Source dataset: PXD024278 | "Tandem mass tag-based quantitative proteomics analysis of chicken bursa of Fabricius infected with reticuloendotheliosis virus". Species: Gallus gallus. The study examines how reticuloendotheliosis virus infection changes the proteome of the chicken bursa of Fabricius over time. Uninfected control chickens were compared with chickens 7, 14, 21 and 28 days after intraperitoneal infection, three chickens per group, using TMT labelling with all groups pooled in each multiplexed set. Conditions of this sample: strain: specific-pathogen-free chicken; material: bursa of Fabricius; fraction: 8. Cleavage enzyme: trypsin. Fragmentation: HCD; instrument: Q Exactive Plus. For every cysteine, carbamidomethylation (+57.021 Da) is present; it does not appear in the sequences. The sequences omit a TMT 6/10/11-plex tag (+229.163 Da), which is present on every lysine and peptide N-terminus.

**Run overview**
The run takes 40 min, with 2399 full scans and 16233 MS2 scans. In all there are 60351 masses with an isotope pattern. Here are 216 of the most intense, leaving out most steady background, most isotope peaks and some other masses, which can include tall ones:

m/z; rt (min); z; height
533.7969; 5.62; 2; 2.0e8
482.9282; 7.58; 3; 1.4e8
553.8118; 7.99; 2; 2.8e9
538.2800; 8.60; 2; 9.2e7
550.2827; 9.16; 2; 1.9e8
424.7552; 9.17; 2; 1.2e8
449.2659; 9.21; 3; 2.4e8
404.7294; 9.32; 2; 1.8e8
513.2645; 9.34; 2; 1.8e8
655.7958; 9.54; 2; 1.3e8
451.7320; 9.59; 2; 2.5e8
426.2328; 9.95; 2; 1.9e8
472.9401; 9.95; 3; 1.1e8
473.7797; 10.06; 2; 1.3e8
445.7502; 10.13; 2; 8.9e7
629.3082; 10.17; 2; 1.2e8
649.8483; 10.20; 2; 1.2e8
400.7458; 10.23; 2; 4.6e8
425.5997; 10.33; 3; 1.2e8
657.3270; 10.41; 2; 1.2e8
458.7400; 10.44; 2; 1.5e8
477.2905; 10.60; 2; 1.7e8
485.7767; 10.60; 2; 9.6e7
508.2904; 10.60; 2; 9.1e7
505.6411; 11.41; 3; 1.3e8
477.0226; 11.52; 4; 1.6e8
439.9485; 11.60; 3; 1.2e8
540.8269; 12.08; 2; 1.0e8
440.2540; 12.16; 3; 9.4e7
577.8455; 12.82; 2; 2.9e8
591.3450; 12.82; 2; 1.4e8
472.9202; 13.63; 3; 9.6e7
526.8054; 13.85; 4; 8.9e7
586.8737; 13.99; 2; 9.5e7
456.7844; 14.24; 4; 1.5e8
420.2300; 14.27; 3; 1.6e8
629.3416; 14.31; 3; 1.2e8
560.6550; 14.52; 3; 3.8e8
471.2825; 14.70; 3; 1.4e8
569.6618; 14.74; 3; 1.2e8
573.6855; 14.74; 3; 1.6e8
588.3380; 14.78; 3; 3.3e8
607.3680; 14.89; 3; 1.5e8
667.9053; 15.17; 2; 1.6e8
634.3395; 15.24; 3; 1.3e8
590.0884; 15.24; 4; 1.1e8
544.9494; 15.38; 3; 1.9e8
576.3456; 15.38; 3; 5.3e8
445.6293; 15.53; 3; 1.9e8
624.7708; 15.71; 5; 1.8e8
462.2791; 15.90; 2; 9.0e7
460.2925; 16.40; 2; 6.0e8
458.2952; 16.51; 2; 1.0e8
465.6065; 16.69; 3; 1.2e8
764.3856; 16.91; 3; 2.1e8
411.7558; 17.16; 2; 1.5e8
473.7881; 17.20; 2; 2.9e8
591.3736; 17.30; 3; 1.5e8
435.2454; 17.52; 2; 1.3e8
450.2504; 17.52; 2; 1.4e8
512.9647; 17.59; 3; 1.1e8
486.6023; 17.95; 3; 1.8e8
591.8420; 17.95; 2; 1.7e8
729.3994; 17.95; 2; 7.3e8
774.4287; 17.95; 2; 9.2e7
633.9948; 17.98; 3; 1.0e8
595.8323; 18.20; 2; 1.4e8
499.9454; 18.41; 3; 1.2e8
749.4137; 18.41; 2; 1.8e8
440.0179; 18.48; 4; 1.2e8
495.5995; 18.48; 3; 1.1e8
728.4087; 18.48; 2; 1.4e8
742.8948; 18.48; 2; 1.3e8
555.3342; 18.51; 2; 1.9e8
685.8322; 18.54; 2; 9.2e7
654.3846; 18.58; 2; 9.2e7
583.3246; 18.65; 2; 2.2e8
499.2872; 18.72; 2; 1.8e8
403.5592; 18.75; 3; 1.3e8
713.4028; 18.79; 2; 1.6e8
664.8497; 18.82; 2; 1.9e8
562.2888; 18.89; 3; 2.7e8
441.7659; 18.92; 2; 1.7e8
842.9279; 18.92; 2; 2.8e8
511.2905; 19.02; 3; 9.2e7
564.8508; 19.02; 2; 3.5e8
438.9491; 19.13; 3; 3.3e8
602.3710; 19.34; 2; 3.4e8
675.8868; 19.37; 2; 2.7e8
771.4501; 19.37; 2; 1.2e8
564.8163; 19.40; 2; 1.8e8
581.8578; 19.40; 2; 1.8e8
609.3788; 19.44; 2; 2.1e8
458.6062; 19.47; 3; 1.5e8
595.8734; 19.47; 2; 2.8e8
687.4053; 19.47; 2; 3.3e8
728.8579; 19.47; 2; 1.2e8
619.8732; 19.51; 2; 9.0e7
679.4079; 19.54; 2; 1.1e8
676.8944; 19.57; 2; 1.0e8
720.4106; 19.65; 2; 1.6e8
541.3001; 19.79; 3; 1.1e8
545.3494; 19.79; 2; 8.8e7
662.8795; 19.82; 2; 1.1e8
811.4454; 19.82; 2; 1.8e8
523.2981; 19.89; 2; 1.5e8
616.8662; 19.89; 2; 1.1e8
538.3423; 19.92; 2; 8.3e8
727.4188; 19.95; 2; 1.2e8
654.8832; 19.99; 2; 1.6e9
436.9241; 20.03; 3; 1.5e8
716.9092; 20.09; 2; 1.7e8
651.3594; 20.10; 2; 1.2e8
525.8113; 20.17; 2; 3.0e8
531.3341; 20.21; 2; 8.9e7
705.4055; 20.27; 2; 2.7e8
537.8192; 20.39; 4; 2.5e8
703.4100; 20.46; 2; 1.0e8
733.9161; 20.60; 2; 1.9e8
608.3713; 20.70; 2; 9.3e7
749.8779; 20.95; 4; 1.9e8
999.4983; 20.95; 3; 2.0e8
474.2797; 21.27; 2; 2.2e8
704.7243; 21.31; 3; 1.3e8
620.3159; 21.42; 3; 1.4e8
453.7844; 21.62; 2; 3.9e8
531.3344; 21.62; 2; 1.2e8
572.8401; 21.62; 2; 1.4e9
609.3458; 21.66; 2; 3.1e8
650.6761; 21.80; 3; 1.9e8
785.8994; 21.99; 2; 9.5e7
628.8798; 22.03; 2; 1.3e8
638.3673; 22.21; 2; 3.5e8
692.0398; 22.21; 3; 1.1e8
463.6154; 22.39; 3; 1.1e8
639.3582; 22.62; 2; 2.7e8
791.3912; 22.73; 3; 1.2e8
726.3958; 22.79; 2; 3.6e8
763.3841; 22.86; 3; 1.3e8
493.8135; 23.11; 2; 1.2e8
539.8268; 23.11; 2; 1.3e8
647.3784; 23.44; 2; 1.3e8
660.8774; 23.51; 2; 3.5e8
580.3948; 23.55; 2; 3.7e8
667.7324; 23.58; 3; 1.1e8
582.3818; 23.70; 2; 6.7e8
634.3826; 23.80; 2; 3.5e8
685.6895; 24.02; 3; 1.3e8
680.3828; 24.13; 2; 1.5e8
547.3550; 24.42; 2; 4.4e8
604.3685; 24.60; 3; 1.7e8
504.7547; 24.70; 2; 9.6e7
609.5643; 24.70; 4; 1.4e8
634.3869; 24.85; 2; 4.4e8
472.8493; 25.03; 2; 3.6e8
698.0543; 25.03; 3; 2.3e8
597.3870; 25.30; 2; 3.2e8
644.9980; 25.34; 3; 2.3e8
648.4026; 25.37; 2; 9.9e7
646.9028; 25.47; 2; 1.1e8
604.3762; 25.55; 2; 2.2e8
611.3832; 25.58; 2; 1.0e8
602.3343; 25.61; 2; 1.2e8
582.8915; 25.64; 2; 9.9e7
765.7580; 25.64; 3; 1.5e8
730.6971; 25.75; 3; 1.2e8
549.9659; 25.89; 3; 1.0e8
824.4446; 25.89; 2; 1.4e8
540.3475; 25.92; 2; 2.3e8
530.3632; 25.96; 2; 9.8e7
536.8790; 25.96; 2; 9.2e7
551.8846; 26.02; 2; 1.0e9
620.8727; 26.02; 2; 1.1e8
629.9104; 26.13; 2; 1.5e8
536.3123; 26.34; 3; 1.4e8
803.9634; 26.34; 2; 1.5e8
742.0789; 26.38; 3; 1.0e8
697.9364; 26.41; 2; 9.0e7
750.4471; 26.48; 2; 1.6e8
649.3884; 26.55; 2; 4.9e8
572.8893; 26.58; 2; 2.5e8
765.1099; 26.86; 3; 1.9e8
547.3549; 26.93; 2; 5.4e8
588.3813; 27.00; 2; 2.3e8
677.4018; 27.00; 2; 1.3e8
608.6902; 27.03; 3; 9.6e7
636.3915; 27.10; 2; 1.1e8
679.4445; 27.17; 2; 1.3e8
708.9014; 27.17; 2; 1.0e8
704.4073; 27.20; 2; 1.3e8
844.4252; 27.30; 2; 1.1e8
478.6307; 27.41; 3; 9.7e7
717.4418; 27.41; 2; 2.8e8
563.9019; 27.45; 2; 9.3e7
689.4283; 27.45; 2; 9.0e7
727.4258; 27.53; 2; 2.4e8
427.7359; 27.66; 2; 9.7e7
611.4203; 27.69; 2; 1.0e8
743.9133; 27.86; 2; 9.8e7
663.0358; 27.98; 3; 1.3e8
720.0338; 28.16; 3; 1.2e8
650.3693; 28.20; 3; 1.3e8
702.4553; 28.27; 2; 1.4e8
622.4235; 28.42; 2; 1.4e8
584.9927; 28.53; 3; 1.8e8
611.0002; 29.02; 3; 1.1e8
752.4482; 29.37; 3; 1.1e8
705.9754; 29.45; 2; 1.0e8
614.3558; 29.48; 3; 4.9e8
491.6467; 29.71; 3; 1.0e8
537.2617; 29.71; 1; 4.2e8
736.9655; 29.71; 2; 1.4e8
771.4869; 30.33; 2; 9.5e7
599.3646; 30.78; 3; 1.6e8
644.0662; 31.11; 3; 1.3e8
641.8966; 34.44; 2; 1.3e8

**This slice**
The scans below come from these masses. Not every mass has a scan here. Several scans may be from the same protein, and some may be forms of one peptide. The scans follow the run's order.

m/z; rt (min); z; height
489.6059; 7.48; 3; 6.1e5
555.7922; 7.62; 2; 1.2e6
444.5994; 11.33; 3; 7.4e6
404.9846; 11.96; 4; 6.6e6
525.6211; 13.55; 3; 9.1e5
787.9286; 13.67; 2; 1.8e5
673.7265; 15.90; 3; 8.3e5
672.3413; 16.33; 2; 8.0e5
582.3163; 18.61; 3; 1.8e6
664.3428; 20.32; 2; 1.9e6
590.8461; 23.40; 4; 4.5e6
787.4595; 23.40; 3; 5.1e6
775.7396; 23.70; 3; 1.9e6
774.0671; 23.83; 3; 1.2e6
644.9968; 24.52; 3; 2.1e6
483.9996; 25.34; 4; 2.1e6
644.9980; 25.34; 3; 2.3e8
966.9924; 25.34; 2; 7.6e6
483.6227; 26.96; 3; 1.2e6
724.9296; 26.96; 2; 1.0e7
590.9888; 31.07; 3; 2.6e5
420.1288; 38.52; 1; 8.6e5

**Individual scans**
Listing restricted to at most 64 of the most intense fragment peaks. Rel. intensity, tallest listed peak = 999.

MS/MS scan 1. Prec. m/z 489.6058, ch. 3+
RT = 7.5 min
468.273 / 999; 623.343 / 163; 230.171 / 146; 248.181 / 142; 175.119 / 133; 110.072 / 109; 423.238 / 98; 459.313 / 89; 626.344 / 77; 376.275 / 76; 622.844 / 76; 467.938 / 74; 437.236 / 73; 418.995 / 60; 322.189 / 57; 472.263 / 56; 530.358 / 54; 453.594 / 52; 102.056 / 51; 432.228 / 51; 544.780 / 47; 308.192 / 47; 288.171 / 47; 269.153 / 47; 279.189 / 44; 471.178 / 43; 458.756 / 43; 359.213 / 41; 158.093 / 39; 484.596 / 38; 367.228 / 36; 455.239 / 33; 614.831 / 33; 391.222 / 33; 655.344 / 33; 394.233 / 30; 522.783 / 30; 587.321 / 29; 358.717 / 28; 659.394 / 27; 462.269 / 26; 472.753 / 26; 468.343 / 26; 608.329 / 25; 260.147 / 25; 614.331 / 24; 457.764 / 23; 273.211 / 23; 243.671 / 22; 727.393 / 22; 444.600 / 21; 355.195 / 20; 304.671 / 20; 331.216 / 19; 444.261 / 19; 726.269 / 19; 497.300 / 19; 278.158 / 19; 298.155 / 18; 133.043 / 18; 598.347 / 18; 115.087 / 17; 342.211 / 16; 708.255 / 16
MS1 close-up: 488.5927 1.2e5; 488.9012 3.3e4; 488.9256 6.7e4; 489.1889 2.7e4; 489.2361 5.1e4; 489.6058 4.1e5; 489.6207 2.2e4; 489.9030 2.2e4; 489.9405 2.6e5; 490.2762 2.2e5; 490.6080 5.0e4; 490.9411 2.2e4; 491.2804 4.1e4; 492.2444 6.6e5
Annotated peaks: y1 = 376.275 | b3(2+) = 322.189 | b5(2+) = 437.236 | b6(2+) = 472.753 | y2-64 = 459.313 | y4-64 = 659.394 | b2-17 = 497.300 | b3-17 = 626.344 | b4-17 = 727.393 | p-64(3+) = 468.273 | immonium E = 102.056 | cleaved tag = 230.171
Proposed peptides:
* RQETEAM[Oxidation]K, tentative

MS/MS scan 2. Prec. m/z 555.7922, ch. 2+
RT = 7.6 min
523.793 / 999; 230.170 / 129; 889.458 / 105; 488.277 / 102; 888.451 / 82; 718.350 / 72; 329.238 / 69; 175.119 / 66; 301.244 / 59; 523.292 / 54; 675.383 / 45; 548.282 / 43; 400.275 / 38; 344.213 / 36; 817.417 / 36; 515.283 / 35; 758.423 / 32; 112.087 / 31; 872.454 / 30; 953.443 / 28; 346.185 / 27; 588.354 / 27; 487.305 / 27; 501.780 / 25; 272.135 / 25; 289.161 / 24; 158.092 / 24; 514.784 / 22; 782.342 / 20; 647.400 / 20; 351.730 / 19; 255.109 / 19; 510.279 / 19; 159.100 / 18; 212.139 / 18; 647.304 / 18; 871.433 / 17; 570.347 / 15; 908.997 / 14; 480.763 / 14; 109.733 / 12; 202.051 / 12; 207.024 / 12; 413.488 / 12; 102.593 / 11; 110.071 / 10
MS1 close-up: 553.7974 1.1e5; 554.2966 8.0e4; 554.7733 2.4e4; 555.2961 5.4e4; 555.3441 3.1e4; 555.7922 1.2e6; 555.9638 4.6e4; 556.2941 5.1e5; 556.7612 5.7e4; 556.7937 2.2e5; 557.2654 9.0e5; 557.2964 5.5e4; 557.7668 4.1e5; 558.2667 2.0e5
Annotated peaks: y1 = 175.119 | y2 = 289.161 | y7 = 782.342 | b1 = 329.238 | b2 = 400.275 | b3 = 487.305 | b4 = 588.354 | b5 = 675.383 | y1-17 = 158.092 | y2-17 = 272.135 | y6-64 = 647.304 | y7-64 = 718.350 | b4-18 = 570.347 | b6-64 = 758.423 | a1 = 301.244 | p-64(2+) = 523.793 | immonium R-17 = 112.087 | cleaved tag = 230.170
Proposed peptides:
* VASTSM[Oxidation]NR, confident

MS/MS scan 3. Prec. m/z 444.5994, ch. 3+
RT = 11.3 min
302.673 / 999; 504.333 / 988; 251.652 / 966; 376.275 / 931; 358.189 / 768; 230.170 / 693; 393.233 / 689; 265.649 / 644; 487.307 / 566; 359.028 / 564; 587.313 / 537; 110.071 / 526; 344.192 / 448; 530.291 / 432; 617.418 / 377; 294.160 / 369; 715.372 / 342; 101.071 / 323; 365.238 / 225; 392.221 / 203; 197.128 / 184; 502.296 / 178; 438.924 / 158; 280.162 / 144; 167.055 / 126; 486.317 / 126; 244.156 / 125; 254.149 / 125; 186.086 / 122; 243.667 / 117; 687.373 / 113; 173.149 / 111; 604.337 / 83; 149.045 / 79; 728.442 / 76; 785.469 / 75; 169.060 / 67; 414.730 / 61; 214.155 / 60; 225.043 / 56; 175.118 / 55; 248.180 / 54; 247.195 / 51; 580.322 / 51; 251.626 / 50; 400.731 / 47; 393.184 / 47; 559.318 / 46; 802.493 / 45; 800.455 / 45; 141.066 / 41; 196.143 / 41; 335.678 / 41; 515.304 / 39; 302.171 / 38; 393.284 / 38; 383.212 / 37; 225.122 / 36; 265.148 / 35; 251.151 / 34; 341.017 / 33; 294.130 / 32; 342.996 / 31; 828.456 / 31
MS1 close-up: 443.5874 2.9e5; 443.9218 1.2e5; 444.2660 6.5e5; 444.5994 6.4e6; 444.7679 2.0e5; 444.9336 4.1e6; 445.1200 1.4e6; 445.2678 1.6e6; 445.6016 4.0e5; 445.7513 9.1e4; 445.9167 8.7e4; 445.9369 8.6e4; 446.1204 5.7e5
Annotated peaks: y1 = 376.275 | y2 = 504.333 | y3 = 617.418 | y5 = 802.493 | b1 = 393.233 | b2 = 530.291 | b2(2+) = 265.649 | b3 = 587.313 | b3(2+) = 294.160 | b4 = 715.372 | b4(2+) = 358.189 | b5 = 828.456 | b5(2+) = 414.730 | y2-17 = 487.307 | y2-17(2+) = 244.156 | y4-17 = 728.442 | y5-17 = 785.469 | a1 = 365.238 | a2 = 502.296 | a3 = 559.318 | a4 = 687.373 | p-17(3+) = 438.924 | int GQ = 186.086 | immonium Q = 101.071 | immonium H = 110.071 | cleaved tag = 230.170
Proposed peptides:
* YHGQIQK, confident

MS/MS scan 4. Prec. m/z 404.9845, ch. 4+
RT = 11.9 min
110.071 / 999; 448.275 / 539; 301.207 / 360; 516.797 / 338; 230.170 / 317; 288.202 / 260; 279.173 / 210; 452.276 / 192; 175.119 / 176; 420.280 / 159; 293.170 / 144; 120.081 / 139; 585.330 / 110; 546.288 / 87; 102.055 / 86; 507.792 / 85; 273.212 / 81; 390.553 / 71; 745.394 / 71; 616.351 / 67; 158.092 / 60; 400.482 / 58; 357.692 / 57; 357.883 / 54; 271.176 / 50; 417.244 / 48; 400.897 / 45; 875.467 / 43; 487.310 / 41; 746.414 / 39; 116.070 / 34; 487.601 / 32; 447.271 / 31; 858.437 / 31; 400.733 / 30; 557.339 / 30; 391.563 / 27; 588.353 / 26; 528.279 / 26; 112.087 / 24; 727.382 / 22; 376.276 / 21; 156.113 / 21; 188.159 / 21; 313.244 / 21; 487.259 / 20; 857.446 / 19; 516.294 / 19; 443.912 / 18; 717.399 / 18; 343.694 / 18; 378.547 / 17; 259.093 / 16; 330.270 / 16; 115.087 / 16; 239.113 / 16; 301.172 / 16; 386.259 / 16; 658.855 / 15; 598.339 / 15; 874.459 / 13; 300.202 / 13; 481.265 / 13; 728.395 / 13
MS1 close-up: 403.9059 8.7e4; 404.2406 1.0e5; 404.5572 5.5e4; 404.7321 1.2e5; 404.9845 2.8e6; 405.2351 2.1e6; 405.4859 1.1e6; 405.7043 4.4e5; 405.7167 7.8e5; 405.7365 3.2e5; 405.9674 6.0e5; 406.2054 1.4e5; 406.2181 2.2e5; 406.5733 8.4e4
Annotated peaks: y1 = 175.119 | y2 = 288.202 | y3 = 417.244 | y4 = 546.288 | y5(2+) = 452.276 | y6(2+) = 516.797 | y7(3+) = 390.553 | y8(2+) = 658.855 | b1 = 301.207 | b2 = 448.275 | b3 = 585.330 | b3(2+) = 293.170 | b4(2+) = 357.692 | b5(3+) = 357.883 | b6(3+) = 400.897 | b7(3+) = 443.912 | y1-17 = 158.092 | y2-17 = 271.176 | y4-18 = 528.279 | y6-18(2+) = 507.792 | a1 = 273.212 | a2 = 420.280 | a3 = 557.339 | p-18(4+) = 400.482 | int EE = 259.093 | int EK = 487.310 | int EKE-18 = 598.339 | int EKE = 616.351 | int EKEE = 745.394 | immonium E = 102.055 | immonium H = 110.071 | immonium R-17 = 112.087 | immonium F = 120.081 | cleaved tag = 230.170 | p-18(4+) 13C = 400.733
Proposed peptides:
* AFHEKEEIR, confident

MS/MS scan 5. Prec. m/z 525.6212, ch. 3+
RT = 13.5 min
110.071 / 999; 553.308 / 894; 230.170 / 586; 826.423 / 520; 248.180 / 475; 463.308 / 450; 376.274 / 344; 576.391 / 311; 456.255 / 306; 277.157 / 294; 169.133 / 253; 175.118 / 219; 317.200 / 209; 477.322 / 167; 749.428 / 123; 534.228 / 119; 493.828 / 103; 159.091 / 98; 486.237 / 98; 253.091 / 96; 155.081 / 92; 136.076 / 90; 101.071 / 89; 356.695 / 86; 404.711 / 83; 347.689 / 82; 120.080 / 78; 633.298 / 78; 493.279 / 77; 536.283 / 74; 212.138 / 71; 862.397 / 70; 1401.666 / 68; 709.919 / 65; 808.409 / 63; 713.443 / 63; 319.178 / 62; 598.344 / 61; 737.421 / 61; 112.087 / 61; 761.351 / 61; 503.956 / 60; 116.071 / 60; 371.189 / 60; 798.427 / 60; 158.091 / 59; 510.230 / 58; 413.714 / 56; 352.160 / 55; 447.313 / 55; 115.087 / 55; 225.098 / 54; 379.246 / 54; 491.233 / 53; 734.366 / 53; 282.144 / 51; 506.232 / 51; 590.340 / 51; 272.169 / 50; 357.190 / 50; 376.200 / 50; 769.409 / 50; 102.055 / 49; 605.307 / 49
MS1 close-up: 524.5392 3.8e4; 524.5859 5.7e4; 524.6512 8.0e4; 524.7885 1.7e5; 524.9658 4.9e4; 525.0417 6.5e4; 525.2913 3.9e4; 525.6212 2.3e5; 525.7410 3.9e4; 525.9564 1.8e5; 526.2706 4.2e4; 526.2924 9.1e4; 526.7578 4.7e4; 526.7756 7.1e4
Annotated peaks: y1 = 175.118 | y2 = 272.169 | y4 = 456.255 | y5 = 553.308 | y5(2+) = 277.157 | y7 = 749.428 | b1 = 317.200 | b4 = 598.344 | b7 = 769.409 | b8 = 826.423 | y1-17 = 158.091 | y5-17 = 536.283 | b8-18 = 808.409 | a8 = 798.427 | int PPS = 282.144 | immonium R-17 = 112.087 | cleaved tag = 230.170
Proposed peptides:
* SPPSGGGGPVPPSPR, confident

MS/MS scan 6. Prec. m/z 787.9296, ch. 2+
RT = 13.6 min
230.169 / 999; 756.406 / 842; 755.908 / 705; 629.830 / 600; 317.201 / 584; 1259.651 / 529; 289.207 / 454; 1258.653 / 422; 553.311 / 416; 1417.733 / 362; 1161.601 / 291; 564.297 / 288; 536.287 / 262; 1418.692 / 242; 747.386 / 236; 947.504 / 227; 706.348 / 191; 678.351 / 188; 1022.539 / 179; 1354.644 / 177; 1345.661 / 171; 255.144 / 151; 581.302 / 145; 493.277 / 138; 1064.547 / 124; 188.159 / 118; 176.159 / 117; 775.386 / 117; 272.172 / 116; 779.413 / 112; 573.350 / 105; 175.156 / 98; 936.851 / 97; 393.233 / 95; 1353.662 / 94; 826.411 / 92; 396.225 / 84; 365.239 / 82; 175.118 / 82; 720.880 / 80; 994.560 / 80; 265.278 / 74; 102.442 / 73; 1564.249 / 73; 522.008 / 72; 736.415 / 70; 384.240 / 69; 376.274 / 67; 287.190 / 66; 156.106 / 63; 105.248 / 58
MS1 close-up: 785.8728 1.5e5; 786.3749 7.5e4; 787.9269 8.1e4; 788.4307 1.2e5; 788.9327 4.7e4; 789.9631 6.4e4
The same neutral mass as scan 5, in a different charge state and at about the same time. The peaks in common include that scan's b1, y1, y2 and y5.
Annotated peaks: y1 = 175.118 | y2 = 272.172 | y5 = 553.311 | y12 = 1064.547 | y13 = 1161.601 | y13(2+) = 581.302 | y14 = 1258.653 | y14(2+) = 629.830 | b1 = 317.201 | b10 = 1022.539 | y2-17 = 255.144 | y5-17 = 536.287 | a1 = 289.207 | p-17(2+) = 779.413 | cleaved tag = 230.169 | y14 13C = 1259.651
Proposed peptides:
* SPPSGGGGPVPPSPR, confident

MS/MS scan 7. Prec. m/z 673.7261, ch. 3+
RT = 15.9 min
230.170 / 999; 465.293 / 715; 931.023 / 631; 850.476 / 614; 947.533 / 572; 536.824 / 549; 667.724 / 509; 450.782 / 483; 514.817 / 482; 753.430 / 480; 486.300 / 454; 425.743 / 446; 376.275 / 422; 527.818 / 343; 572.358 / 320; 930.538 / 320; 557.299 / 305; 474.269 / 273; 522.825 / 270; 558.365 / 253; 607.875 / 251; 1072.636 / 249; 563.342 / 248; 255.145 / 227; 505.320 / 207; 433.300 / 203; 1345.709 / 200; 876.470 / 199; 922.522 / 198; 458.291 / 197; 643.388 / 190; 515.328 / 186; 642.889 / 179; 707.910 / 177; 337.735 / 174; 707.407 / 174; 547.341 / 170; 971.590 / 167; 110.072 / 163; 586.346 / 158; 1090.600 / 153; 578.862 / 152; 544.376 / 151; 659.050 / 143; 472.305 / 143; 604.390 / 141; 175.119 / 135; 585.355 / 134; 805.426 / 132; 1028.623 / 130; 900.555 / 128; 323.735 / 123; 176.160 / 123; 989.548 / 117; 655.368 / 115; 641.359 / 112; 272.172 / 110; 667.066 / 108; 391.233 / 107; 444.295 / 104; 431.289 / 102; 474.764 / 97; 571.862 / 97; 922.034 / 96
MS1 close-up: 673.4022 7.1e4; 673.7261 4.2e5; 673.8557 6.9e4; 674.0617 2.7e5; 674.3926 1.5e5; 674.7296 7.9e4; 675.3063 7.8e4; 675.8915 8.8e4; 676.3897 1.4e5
Annotated peaks: y1 = 376.275 | y2 = 433.300 | y3 = 547.341 | y5 = 805.426 | y6 = 876.470 | y7 = 989.548 | y8 = 1090.600 | b4(2+) = 465.293 | b6(2+) = 572.358 | b7(2+) = 607.875 | p-18(3+) = 667.724 | cleaved tag = 230.170
Proposed peptides:
* KQVDTLAEENGK, leaning

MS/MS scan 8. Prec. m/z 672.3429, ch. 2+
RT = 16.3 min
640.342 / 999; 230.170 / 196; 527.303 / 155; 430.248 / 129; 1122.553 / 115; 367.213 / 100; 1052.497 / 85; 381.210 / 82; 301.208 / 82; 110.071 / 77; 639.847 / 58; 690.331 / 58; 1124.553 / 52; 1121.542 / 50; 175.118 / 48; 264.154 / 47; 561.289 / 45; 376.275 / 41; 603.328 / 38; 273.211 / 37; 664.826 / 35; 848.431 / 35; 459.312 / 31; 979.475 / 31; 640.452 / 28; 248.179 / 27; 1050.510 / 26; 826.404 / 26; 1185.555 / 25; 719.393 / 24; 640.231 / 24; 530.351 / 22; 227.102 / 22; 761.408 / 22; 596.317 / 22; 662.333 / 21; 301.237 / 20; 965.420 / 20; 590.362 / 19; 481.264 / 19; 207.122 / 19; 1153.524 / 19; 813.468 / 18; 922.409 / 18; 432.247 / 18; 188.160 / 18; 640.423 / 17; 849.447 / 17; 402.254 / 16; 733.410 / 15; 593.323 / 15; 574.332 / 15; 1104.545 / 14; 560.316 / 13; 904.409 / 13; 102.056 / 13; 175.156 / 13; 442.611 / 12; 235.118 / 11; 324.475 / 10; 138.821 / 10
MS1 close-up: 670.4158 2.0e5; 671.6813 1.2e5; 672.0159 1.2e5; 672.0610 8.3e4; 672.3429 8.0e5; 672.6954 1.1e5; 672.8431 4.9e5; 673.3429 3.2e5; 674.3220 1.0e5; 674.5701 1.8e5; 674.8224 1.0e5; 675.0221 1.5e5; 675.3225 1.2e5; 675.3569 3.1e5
Annotated peaks: y1 = 376.275 | b1 = 301.208 | b2 = 432.247 | b3 = 561.289 | b4 = 690.331 | y4-64 = 719.393 | y5-64 = 848.431 | y6-64 = 979.475 | b6-64 = 904.409 | a1 = 273.211 | a4 = 662.333 | p-64(2+) = 640.342 | immonium E = 102.056 | cleaved tag = 230.170
Proposed peptides:
* AMEEM[Oxidation]MK, tentative
* AMEEMM[Oxidation]K, doubtful

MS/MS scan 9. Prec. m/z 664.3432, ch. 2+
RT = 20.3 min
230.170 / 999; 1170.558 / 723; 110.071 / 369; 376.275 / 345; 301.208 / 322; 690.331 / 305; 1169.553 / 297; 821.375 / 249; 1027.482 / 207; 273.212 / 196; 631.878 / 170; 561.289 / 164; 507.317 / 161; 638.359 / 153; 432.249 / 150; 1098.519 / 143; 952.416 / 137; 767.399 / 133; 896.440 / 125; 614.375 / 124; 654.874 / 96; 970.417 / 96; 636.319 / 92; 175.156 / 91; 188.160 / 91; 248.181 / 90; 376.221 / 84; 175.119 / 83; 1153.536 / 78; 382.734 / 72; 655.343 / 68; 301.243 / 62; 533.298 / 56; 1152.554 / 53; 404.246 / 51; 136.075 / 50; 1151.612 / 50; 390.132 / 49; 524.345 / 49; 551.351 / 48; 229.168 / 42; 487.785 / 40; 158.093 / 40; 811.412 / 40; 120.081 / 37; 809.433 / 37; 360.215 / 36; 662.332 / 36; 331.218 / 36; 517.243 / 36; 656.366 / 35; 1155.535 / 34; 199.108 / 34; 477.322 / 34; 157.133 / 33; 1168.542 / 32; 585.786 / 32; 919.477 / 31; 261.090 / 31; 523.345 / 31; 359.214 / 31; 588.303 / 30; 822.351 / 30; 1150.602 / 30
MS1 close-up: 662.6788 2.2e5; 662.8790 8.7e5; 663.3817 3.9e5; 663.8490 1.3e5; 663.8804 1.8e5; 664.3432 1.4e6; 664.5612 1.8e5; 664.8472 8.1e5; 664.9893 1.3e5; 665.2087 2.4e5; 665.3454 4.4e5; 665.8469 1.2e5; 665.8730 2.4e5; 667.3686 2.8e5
Annotated peaks: y1 = 376.275 | y2 = 507.317 | y3 = 638.359 | y4 = 767.399 | y5 = 896.440 | y6 = 1027.482 | b1 = 301.208 | b2 = 432.249 | b3 = 561.289 | b4 = 690.331 | b5 = 821.375 | b6 = 952.416 | a1 = 273.212 | a3 = 533.298 | p-18(2+) = 655.343 | int MEE = 390.132 | cleaved tag = 230.170
Proposed peptides:
* AMEEMMK, confident

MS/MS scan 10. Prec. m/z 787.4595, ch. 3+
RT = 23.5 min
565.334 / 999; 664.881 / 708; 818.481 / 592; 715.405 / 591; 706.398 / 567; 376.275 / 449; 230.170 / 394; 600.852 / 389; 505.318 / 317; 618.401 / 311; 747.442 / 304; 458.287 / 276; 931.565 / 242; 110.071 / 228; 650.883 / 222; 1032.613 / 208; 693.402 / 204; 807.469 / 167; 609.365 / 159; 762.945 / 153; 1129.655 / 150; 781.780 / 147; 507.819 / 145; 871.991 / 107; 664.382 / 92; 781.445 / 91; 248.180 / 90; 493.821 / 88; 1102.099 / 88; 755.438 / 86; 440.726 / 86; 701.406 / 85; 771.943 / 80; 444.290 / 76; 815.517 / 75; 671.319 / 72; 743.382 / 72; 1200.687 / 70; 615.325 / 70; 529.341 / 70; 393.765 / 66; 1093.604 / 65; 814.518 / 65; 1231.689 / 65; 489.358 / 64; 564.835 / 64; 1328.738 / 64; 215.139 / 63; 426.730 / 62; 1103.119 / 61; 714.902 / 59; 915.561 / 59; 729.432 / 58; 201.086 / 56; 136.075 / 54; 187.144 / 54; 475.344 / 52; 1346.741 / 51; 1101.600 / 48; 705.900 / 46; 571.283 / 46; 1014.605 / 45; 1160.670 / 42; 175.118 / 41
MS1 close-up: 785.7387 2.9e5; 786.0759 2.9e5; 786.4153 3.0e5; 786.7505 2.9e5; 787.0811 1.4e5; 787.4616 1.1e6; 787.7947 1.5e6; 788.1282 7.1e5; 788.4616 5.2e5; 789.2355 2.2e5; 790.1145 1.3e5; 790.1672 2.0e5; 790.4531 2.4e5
Annotated peaks: y1 = 376.275 | y2 = 505.318 | y3 = 618.401 | y4 = 747.442 | y5 = 818.481 | y6 = 931.565 | y7 = 1032.613 | y8 = 1160.670 | y10 = 1346.741 | b3(2+) = 393.765 | b4 = 915.561 | b4(2+) = 458.287 | b5(2+) = 507.819 | b6 = 1129.655 | b6(2+) = 565.334 | b7 = 1200.687 | b7(2+) = 600.852 | b8(2+) = 664.881 | b9(2+) = 715.405 | b10(2+) = 771.943 | b11(2+) = 807.469 | b12(2+) = 871.991 | y4-18 = 729.432 | y7-18 = 1014.605 | b9-18(2+) = 706.398 | b10-18(2+) = 762.945 | p-17(3+) = 781.780 | int TI-28 = 187.144 | int AE = 201.086 | int TI = 215.139 | cleaved tag = 230.170
Proposed peptides:
* KAQEVDAQTIAELEK, confident

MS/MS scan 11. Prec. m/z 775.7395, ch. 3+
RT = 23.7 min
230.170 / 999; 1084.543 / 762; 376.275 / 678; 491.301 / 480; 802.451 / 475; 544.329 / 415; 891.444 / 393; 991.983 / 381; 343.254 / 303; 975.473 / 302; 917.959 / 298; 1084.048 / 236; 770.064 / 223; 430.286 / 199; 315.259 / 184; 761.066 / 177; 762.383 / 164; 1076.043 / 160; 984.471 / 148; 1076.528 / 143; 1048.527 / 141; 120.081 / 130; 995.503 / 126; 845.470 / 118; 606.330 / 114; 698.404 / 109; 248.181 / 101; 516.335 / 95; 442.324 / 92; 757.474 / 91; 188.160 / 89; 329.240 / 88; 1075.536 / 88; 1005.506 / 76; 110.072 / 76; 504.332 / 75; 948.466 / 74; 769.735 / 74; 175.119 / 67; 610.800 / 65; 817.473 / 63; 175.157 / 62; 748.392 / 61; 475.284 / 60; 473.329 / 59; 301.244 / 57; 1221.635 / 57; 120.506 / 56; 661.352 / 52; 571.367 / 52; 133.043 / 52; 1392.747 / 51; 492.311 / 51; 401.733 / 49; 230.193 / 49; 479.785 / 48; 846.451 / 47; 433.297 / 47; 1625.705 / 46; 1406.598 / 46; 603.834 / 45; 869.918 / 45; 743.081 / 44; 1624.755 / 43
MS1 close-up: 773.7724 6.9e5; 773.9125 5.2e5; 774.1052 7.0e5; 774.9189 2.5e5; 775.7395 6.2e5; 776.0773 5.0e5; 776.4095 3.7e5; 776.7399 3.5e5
Annotated peaks: y1 = 376.275 | y2 = 491.301 | y3 = 606.330 | y5 = 802.451 | y5(2+) = 401.733 | y6(2+) = 479.785 | y8(2+) = 603.834 | y13(2+) = 891.444 | y14(2+) = 948.466 | y15(2+) = 991.983 | b1 = 343.254 | b2 = 430.286 | b3 = 544.329 | b5 = 698.404 | b6 = 845.470 | b7 = 1005.506 | b11(2+) = 762.383 | b14(2+) = 917.959 | b15(2+) = 975.473 | a1 = 315.259 | a3 = 516.335 | a6 = 817.473 | p-18(3+) = 769.735 | p-17(3+) = 770.064 | immonium F = 120.081 | immonium C(cam) = 133.043 | cleaved tag = 230.170
Proposed peptides:
* LSNPGFCNTFRPVDDK, confident

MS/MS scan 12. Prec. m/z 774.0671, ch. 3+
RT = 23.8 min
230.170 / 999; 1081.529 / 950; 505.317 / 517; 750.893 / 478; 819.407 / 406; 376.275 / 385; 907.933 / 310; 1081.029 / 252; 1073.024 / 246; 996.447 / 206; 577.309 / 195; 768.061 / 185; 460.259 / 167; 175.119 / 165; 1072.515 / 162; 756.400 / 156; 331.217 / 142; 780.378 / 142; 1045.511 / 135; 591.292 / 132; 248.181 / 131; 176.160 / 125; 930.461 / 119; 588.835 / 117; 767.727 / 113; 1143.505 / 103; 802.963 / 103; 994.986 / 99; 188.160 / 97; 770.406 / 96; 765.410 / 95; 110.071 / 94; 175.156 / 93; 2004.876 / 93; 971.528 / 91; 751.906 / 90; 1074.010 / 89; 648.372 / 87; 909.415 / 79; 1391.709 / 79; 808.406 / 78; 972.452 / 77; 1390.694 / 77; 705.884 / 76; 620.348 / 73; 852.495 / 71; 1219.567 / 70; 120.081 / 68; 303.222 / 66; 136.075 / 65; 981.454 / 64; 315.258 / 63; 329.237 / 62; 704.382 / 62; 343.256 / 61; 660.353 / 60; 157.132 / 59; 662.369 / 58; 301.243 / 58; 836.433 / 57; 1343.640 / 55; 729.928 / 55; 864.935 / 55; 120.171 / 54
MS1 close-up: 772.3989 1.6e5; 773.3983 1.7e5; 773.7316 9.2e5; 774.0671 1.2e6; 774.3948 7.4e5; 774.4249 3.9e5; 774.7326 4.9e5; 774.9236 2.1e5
Annotated peaks: y1 = 376.275 | y2 = 505.317 | y3 = 620.348 | y4 = 780.378 | y5 = 909.415 | y6 = 996.447 | y7 = 1143.505 | y8(2+) = 750.893 | y9(2+) = 808.406 | y10(2+) = 864.935 | y11(2+) = 930.461 | y12(2+) = 994.986 | b1 = 331.217 | b2 = 460.259 | b3 = 591.292 | b4 = 704.382 | b5 = 819.407 | b6(2+) = 588.835 | b7(2+) = 662.369 | b8(2+) = 705.884 | b9(2+) = 770.406 | b11(2+) = 907.933 | b12(2+) = 972.452 | a1 = 303.222 | p-18(3+) = 767.727 | p-17(3+) = 768.061 | immonium F = 120.081 | cleaved tag = 230.170
Proposed peptides:
* TEMLDKFSECDEK at M+1, confident

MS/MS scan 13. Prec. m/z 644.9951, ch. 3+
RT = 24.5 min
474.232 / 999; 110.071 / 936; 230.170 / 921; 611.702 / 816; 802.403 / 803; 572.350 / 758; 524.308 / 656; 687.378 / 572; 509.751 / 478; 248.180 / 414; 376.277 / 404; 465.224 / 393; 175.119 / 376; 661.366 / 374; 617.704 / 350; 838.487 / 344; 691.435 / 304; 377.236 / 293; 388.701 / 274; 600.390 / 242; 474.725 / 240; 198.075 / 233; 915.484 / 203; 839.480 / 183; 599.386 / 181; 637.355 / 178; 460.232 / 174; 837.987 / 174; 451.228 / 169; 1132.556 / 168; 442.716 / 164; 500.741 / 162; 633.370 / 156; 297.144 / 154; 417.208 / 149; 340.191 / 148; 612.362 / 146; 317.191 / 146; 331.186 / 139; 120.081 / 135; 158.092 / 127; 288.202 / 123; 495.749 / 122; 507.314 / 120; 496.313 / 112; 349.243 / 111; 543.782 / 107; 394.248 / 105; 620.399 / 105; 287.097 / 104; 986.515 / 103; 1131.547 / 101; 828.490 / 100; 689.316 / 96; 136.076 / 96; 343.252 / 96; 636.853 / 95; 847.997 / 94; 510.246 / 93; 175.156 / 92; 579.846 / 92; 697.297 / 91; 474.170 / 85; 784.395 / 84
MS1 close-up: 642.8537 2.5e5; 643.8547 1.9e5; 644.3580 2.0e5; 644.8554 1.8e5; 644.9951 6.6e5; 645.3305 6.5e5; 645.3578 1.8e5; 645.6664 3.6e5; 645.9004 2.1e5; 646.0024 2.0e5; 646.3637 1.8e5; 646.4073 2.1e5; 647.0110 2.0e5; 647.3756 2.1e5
Annotated peaks: y1 = 175.119 | y2 = 288.202 | y5 = 572.350 | y6 = 687.378 | y7 = 802.403 | y8 = 915.484 | y9 = 986.515 | b1 = 377.236 | b2 = 524.308 | b3 = 661.366 | b3(2+) = 331.186 | b4(2+) = 388.701 | b5(2+) = 417.208 | b6(2+) = 474.232 | b7(2+) = 509.751 | y1-17 = 158.092 | y7-18 = 784.395 | b6-18(2+) = 465.224 | b7-18(2+) = 500.741 | a1 = 349.243 | a2 = 496.313 | a3 = 633.370 | int N[Deamidated]GN = 287.097 | immonium H = 110.071 | immonium F = 120.081 | cleaved tag = 230.170
Proposed peptides:
* FFHN[Deamidated]GNAIDDGVQIR, confident

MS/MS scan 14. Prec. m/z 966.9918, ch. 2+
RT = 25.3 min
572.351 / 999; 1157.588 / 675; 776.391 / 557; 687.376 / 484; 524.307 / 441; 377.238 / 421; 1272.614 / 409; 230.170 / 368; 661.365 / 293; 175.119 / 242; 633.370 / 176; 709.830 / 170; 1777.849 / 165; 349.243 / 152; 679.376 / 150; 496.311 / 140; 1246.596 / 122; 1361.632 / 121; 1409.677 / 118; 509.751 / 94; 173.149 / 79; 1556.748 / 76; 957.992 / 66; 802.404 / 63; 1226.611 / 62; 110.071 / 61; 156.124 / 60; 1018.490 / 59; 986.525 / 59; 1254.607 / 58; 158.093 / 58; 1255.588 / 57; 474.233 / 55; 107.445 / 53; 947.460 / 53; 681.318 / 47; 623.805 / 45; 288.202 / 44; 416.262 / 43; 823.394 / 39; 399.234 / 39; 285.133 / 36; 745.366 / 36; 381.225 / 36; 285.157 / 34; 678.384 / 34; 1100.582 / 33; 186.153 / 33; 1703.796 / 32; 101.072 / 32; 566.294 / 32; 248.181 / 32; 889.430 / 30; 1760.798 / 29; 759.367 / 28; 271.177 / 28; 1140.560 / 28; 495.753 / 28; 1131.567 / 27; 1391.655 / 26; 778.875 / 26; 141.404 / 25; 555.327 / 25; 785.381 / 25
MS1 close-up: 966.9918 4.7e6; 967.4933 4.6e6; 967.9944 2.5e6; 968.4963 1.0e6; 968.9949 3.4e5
The same neutral mass as scan 13, in a different charge state. Shared peaks include that scan's b3, b7(2+), y1, y2, y5, y6, y7 and y9.
Annotated peaks: y1 = 175.119 | y2 = 288.202 | y3 = 416.262 | y5 = 572.351 | y6 = 687.376 | y7 = 802.404 | y9 = 986.525 | y11 = 1157.588 | y12 = 1272.614 | y13 = 1409.677 | y14 = 1556.748 | y14(2+) = 778.875 | b1 = 377.238 | b2 = 524.307 | b3 = 661.365 | b4 = 776.391 | b6 = 947.460 | b7 = 1018.490 | b7(2+) = 509.751 | b8 = 1131.567 | b8(2+) = 566.294 | b9 = 1246.596 | b9(2+) = 623.805 | b10 = 1361.632 | b10(2+) = 681.318 | b11(2+) = 709.830 | b12(2+) = 759.367 | b13(2+) = 823.394 | y1-17 = 158.093 | y2-17 = 271.177 | y3-17 = 399.234 | y5-17 = 555.327 | y7-17 = 785.381 | y11-17 = 1140.560 | y12-18 = 1254.607 | y12-17 = 1255.588 | y13-18 = 1391.655 | a1 = 349.243 | a2 = 496.311 | a3 = 633.370 | p-18(2+) = 957.992 | int FH = 285.133 | int GVQ = 285.157 | immonium Q = 101.072 | immonium H = 110.071 | cleaved tag = 230.170
Proposed peptides:
* FFHN[Deamidated]GNAIDDGVQIR, confident

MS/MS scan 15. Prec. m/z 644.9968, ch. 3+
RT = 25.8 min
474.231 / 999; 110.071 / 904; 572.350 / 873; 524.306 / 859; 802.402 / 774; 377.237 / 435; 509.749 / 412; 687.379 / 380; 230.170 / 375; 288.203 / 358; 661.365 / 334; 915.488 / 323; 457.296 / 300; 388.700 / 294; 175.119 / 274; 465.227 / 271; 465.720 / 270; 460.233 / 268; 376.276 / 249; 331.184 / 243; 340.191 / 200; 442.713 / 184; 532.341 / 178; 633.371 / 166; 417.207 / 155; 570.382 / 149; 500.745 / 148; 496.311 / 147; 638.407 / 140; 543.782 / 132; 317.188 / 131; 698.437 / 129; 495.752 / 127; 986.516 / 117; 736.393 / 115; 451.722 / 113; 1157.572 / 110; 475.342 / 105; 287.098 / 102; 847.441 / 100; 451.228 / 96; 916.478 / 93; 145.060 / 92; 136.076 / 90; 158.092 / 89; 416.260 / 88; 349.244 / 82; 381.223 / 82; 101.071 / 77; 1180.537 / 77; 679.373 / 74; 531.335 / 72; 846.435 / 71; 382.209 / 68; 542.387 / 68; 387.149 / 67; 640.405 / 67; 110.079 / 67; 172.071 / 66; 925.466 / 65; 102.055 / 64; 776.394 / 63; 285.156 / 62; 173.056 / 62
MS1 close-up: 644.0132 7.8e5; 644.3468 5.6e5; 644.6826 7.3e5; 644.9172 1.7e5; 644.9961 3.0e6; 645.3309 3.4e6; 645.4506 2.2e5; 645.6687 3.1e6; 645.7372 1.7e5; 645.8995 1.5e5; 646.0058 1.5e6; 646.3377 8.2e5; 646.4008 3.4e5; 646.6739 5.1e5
Same neutral mass as scan 14, in a different charge state and at about the same time. The peaks in common include scan 14's b7(2+), y1, y2, y3, y5, y6, y7 and y9.
Annotated peaks: y1 = 175.119 | y2 = 288.203 | y3 = 416.260 | y5 = 572.350 | y6 = 687.379 | y7 = 802.402 | y8 = 915.488 | y9 = 986.516 | b1 = 377.237 | b2 = 524.306 | b3 = 661.365 | b3(2+) = 331.184 | b4 = 776.394 | b4(2+) = 388.700 | b5(2+) = 417.207 | b6(2+) = 474.231 | b7(2+) = 509.749 | y1-17 = 158.092 | b6-18(2+) = 465.227 | b6-17(2+) = 465.720 | b7-18(2+) = 500.745 | a1 = 349.244 | a2 = 496.311 | a3 = 633.371 | int N[Deamidated]G-28 = 145.060 | int GN = 172.071 | int N[Deamidated]G = 173.056 | int GVQ = 285.156 | int N[Deamidated]GN = 287.098 | int DDGV = 387.149 | immonium Q = 101.071 | immonium H = 110.071 | cleaved tag = 230.170
Proposed peptides:
* FFHN[Deamidated]GNAIDDGVQIR, confident

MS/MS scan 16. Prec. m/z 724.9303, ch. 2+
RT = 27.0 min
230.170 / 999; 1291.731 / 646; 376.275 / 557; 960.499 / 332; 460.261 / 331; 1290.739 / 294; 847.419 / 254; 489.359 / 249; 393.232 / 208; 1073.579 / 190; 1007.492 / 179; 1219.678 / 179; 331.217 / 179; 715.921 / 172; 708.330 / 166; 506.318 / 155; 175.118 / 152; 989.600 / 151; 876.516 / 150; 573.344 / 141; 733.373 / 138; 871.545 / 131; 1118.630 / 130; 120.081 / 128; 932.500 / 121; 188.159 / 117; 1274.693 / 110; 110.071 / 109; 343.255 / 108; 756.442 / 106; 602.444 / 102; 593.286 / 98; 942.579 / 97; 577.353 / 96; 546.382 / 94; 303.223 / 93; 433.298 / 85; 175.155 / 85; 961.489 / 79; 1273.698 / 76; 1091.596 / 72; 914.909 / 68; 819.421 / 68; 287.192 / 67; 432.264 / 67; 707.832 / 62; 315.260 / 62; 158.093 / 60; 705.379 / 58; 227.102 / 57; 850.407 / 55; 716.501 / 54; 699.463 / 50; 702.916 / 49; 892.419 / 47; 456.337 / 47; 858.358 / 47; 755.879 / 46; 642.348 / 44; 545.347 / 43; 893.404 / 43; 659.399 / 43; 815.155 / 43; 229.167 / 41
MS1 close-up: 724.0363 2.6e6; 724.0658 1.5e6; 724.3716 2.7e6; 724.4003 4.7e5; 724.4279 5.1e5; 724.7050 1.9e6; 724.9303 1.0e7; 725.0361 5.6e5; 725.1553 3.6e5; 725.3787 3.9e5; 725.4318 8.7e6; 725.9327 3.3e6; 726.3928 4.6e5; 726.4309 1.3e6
Annotated peaks: y1 = 376.275 | y2 = 489.359 | y3 = 602.444 | y5 = 876.516 | y6 = 989.600 | b1 = 331.217 | b2 = 460.261 | b3 = 573.344 | b4 = 733.373 | b5 = 847.419 | b6 = 960.499 | b7 = 1073.579 | y4-17 = 699.463 | a1 = 303.223 | a2 = 432.264 | a3 = 545.347 | a4 = 705.379 | a5 = 819.421 | a6 = 932.500 | p-18(2+) = 715.921 | cleaved tag = 230.170
Proposed peptides:
* TELCNLLK, confident

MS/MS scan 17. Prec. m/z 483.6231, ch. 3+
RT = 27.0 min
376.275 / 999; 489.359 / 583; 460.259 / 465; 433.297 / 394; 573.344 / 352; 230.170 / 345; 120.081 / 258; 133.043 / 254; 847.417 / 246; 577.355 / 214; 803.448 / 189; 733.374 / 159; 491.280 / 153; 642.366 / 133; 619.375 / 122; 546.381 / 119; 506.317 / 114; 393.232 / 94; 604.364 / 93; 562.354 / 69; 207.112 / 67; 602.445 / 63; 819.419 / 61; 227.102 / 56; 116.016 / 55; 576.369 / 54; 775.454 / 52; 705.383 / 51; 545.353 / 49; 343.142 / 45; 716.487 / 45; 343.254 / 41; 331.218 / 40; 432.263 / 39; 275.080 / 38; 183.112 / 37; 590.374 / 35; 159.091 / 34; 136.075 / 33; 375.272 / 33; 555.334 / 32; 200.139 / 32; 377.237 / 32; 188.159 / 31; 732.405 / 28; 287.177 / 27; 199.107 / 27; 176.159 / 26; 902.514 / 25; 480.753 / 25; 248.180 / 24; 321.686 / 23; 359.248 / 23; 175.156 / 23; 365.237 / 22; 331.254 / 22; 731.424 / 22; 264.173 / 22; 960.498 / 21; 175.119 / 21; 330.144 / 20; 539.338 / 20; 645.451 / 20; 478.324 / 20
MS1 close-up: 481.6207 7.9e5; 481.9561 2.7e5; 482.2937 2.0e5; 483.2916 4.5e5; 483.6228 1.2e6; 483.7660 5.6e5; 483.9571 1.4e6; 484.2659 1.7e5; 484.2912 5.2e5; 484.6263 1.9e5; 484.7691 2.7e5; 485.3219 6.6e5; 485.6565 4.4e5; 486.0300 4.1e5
Same neutral mass as scan 16, at another charge and at about the same time. Shared peaks include that scan's b2, b3, b4, b5, b6, y1, y2 and y3.
Annotated peaks: y1 = 376.275 | y2 = 489.359 | y3 = 602.445 | y4 = 716.487 | b1 = 331.218 | b2 = 460.259 | b3 = 573.344 | b4 = 733.374 | b5 = 847.417 | b6 = 960.498 | y1-17 = 359.248 | b3-18 = 555.334 | a2 = 432.263 | a3 = 545.353 | a4 = 705.383 | a5 = 819.419 | int CN = 275.080 | immonium C(cam) = 133.043 | cleaved tag = 230.170
Proposed peptides:
* TELCNLLK, confident

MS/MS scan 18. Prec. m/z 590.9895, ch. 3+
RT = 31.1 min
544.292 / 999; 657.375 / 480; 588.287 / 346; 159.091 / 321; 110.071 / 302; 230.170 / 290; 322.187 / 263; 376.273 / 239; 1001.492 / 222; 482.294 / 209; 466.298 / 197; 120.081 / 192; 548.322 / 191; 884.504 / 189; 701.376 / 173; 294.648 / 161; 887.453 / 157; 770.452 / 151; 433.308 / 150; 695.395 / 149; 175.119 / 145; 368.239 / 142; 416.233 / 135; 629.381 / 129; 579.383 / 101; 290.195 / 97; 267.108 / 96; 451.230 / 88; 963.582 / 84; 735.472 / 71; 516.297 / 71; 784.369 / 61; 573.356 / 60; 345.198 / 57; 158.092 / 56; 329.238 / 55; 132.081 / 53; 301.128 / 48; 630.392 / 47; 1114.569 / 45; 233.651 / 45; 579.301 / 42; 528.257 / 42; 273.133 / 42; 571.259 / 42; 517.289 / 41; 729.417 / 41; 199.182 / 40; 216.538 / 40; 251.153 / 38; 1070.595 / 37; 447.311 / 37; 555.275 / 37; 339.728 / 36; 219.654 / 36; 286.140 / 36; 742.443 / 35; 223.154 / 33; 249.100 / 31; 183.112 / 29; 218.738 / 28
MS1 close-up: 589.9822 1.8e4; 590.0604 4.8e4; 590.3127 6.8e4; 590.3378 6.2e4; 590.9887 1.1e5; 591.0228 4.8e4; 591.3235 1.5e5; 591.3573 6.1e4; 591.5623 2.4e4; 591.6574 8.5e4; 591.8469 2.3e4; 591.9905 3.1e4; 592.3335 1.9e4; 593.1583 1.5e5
Annotated peaks: y1 = 175.119 | y2 = 322.187 | y3 = 451.230 | y4 = 588.287 | y4(2+) = 294.648 | y5 = 701.376 | y6 = 887.453 | y7 = 1001.492 | y8 = 1114.569 | b1 = 345.198 | b2 = 416.233 | b3 = 544.292 | b4 = 657.375 | b5 = 770.452 | b6 = 884.504 | b7 = 1070.595 | y1-17 = 158.092 | y4-17 = 571.259 | a3 = 516.297 | a4 = 629.381 | int HE-18 = 249.100 | int HE = 267.108 | int NW-28 = 273.133 | int NW = 301.128 | immonium H = 110.071 | immonium F = 120.081 | immonium W = 159.091 | cleaved tag = 230.170
Proposed peptides:
* DAQIINWLHEFR, confident

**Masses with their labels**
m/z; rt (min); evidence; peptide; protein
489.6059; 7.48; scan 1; RQETEAM[Oxidation]K (uncertain); KIF15, if the peptide is right
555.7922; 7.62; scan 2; VASTSM[Oxidation]NR; KIF15
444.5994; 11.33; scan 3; YHGQIQK; MIM1
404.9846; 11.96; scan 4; AFHEKEEIR; KIF15
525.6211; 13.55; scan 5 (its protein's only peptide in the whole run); SPPSGGGGPVPPSPR; MPLKIP (rests on one peptide)
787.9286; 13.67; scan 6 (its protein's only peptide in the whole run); SPPSGGGGPVPPSPR; MPLKIP (rests on one peptide)
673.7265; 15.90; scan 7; KQVDTLAEENGK (uncertain); KIF15, if the peptide is right
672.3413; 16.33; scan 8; AMEEM[Oxidation]MK (site uncertain); KIF15
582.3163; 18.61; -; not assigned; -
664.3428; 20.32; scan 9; AMEEMMK; KIF15
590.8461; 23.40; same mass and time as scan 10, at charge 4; KAQEVDAQTIAELEK; KIF15
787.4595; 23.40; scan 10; KAQEVDAQTIAELEK; KIF15
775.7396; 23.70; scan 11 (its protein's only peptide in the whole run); LSNPGFCNTFRPVDDK; PHRF1 (rests on one peptide)
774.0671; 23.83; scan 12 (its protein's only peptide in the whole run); TEMLDKFSECDEK at M+1; MIA3 (rests on one peptide)
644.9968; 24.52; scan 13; FFHN[Deamidated]GNAIDDGVQIR; MIM1
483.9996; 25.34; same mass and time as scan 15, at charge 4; FFHN[Deamidated]GNAIDDGVQIR; MIM1
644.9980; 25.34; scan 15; FFHN[Deamidated]GNAIDDGVQIR; MIM1
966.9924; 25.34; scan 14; FFHN[Deamidated]GNAIDDGVQIR; MIM1
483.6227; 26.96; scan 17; TELCNLLK; KIF15
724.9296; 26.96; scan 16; TELCNLLK; KIF15
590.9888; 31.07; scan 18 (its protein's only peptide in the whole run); DAQIINWLHEFR; Uncharacterized protein (Q5ZKA0) (rests on one peptide)
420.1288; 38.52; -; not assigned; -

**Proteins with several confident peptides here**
- Scans 2, 4, 8, 9, 10, 16 and 17: 5 peptides of Kinesin family member 15 (KIF15, A0A8V0Z5V9). These scans cover residues 227-234, 543-557, 905-912, 1270-1276 and 1312-1320 of its 1406 residues. Scans 1 and 7 may belong here too.
- Scans 3, 13, 14 and 15: 2 peptides of Myeloid protein 1 (MIM1, P08940). These scans cover residues 124-130 and 244-258 of its 326 residues.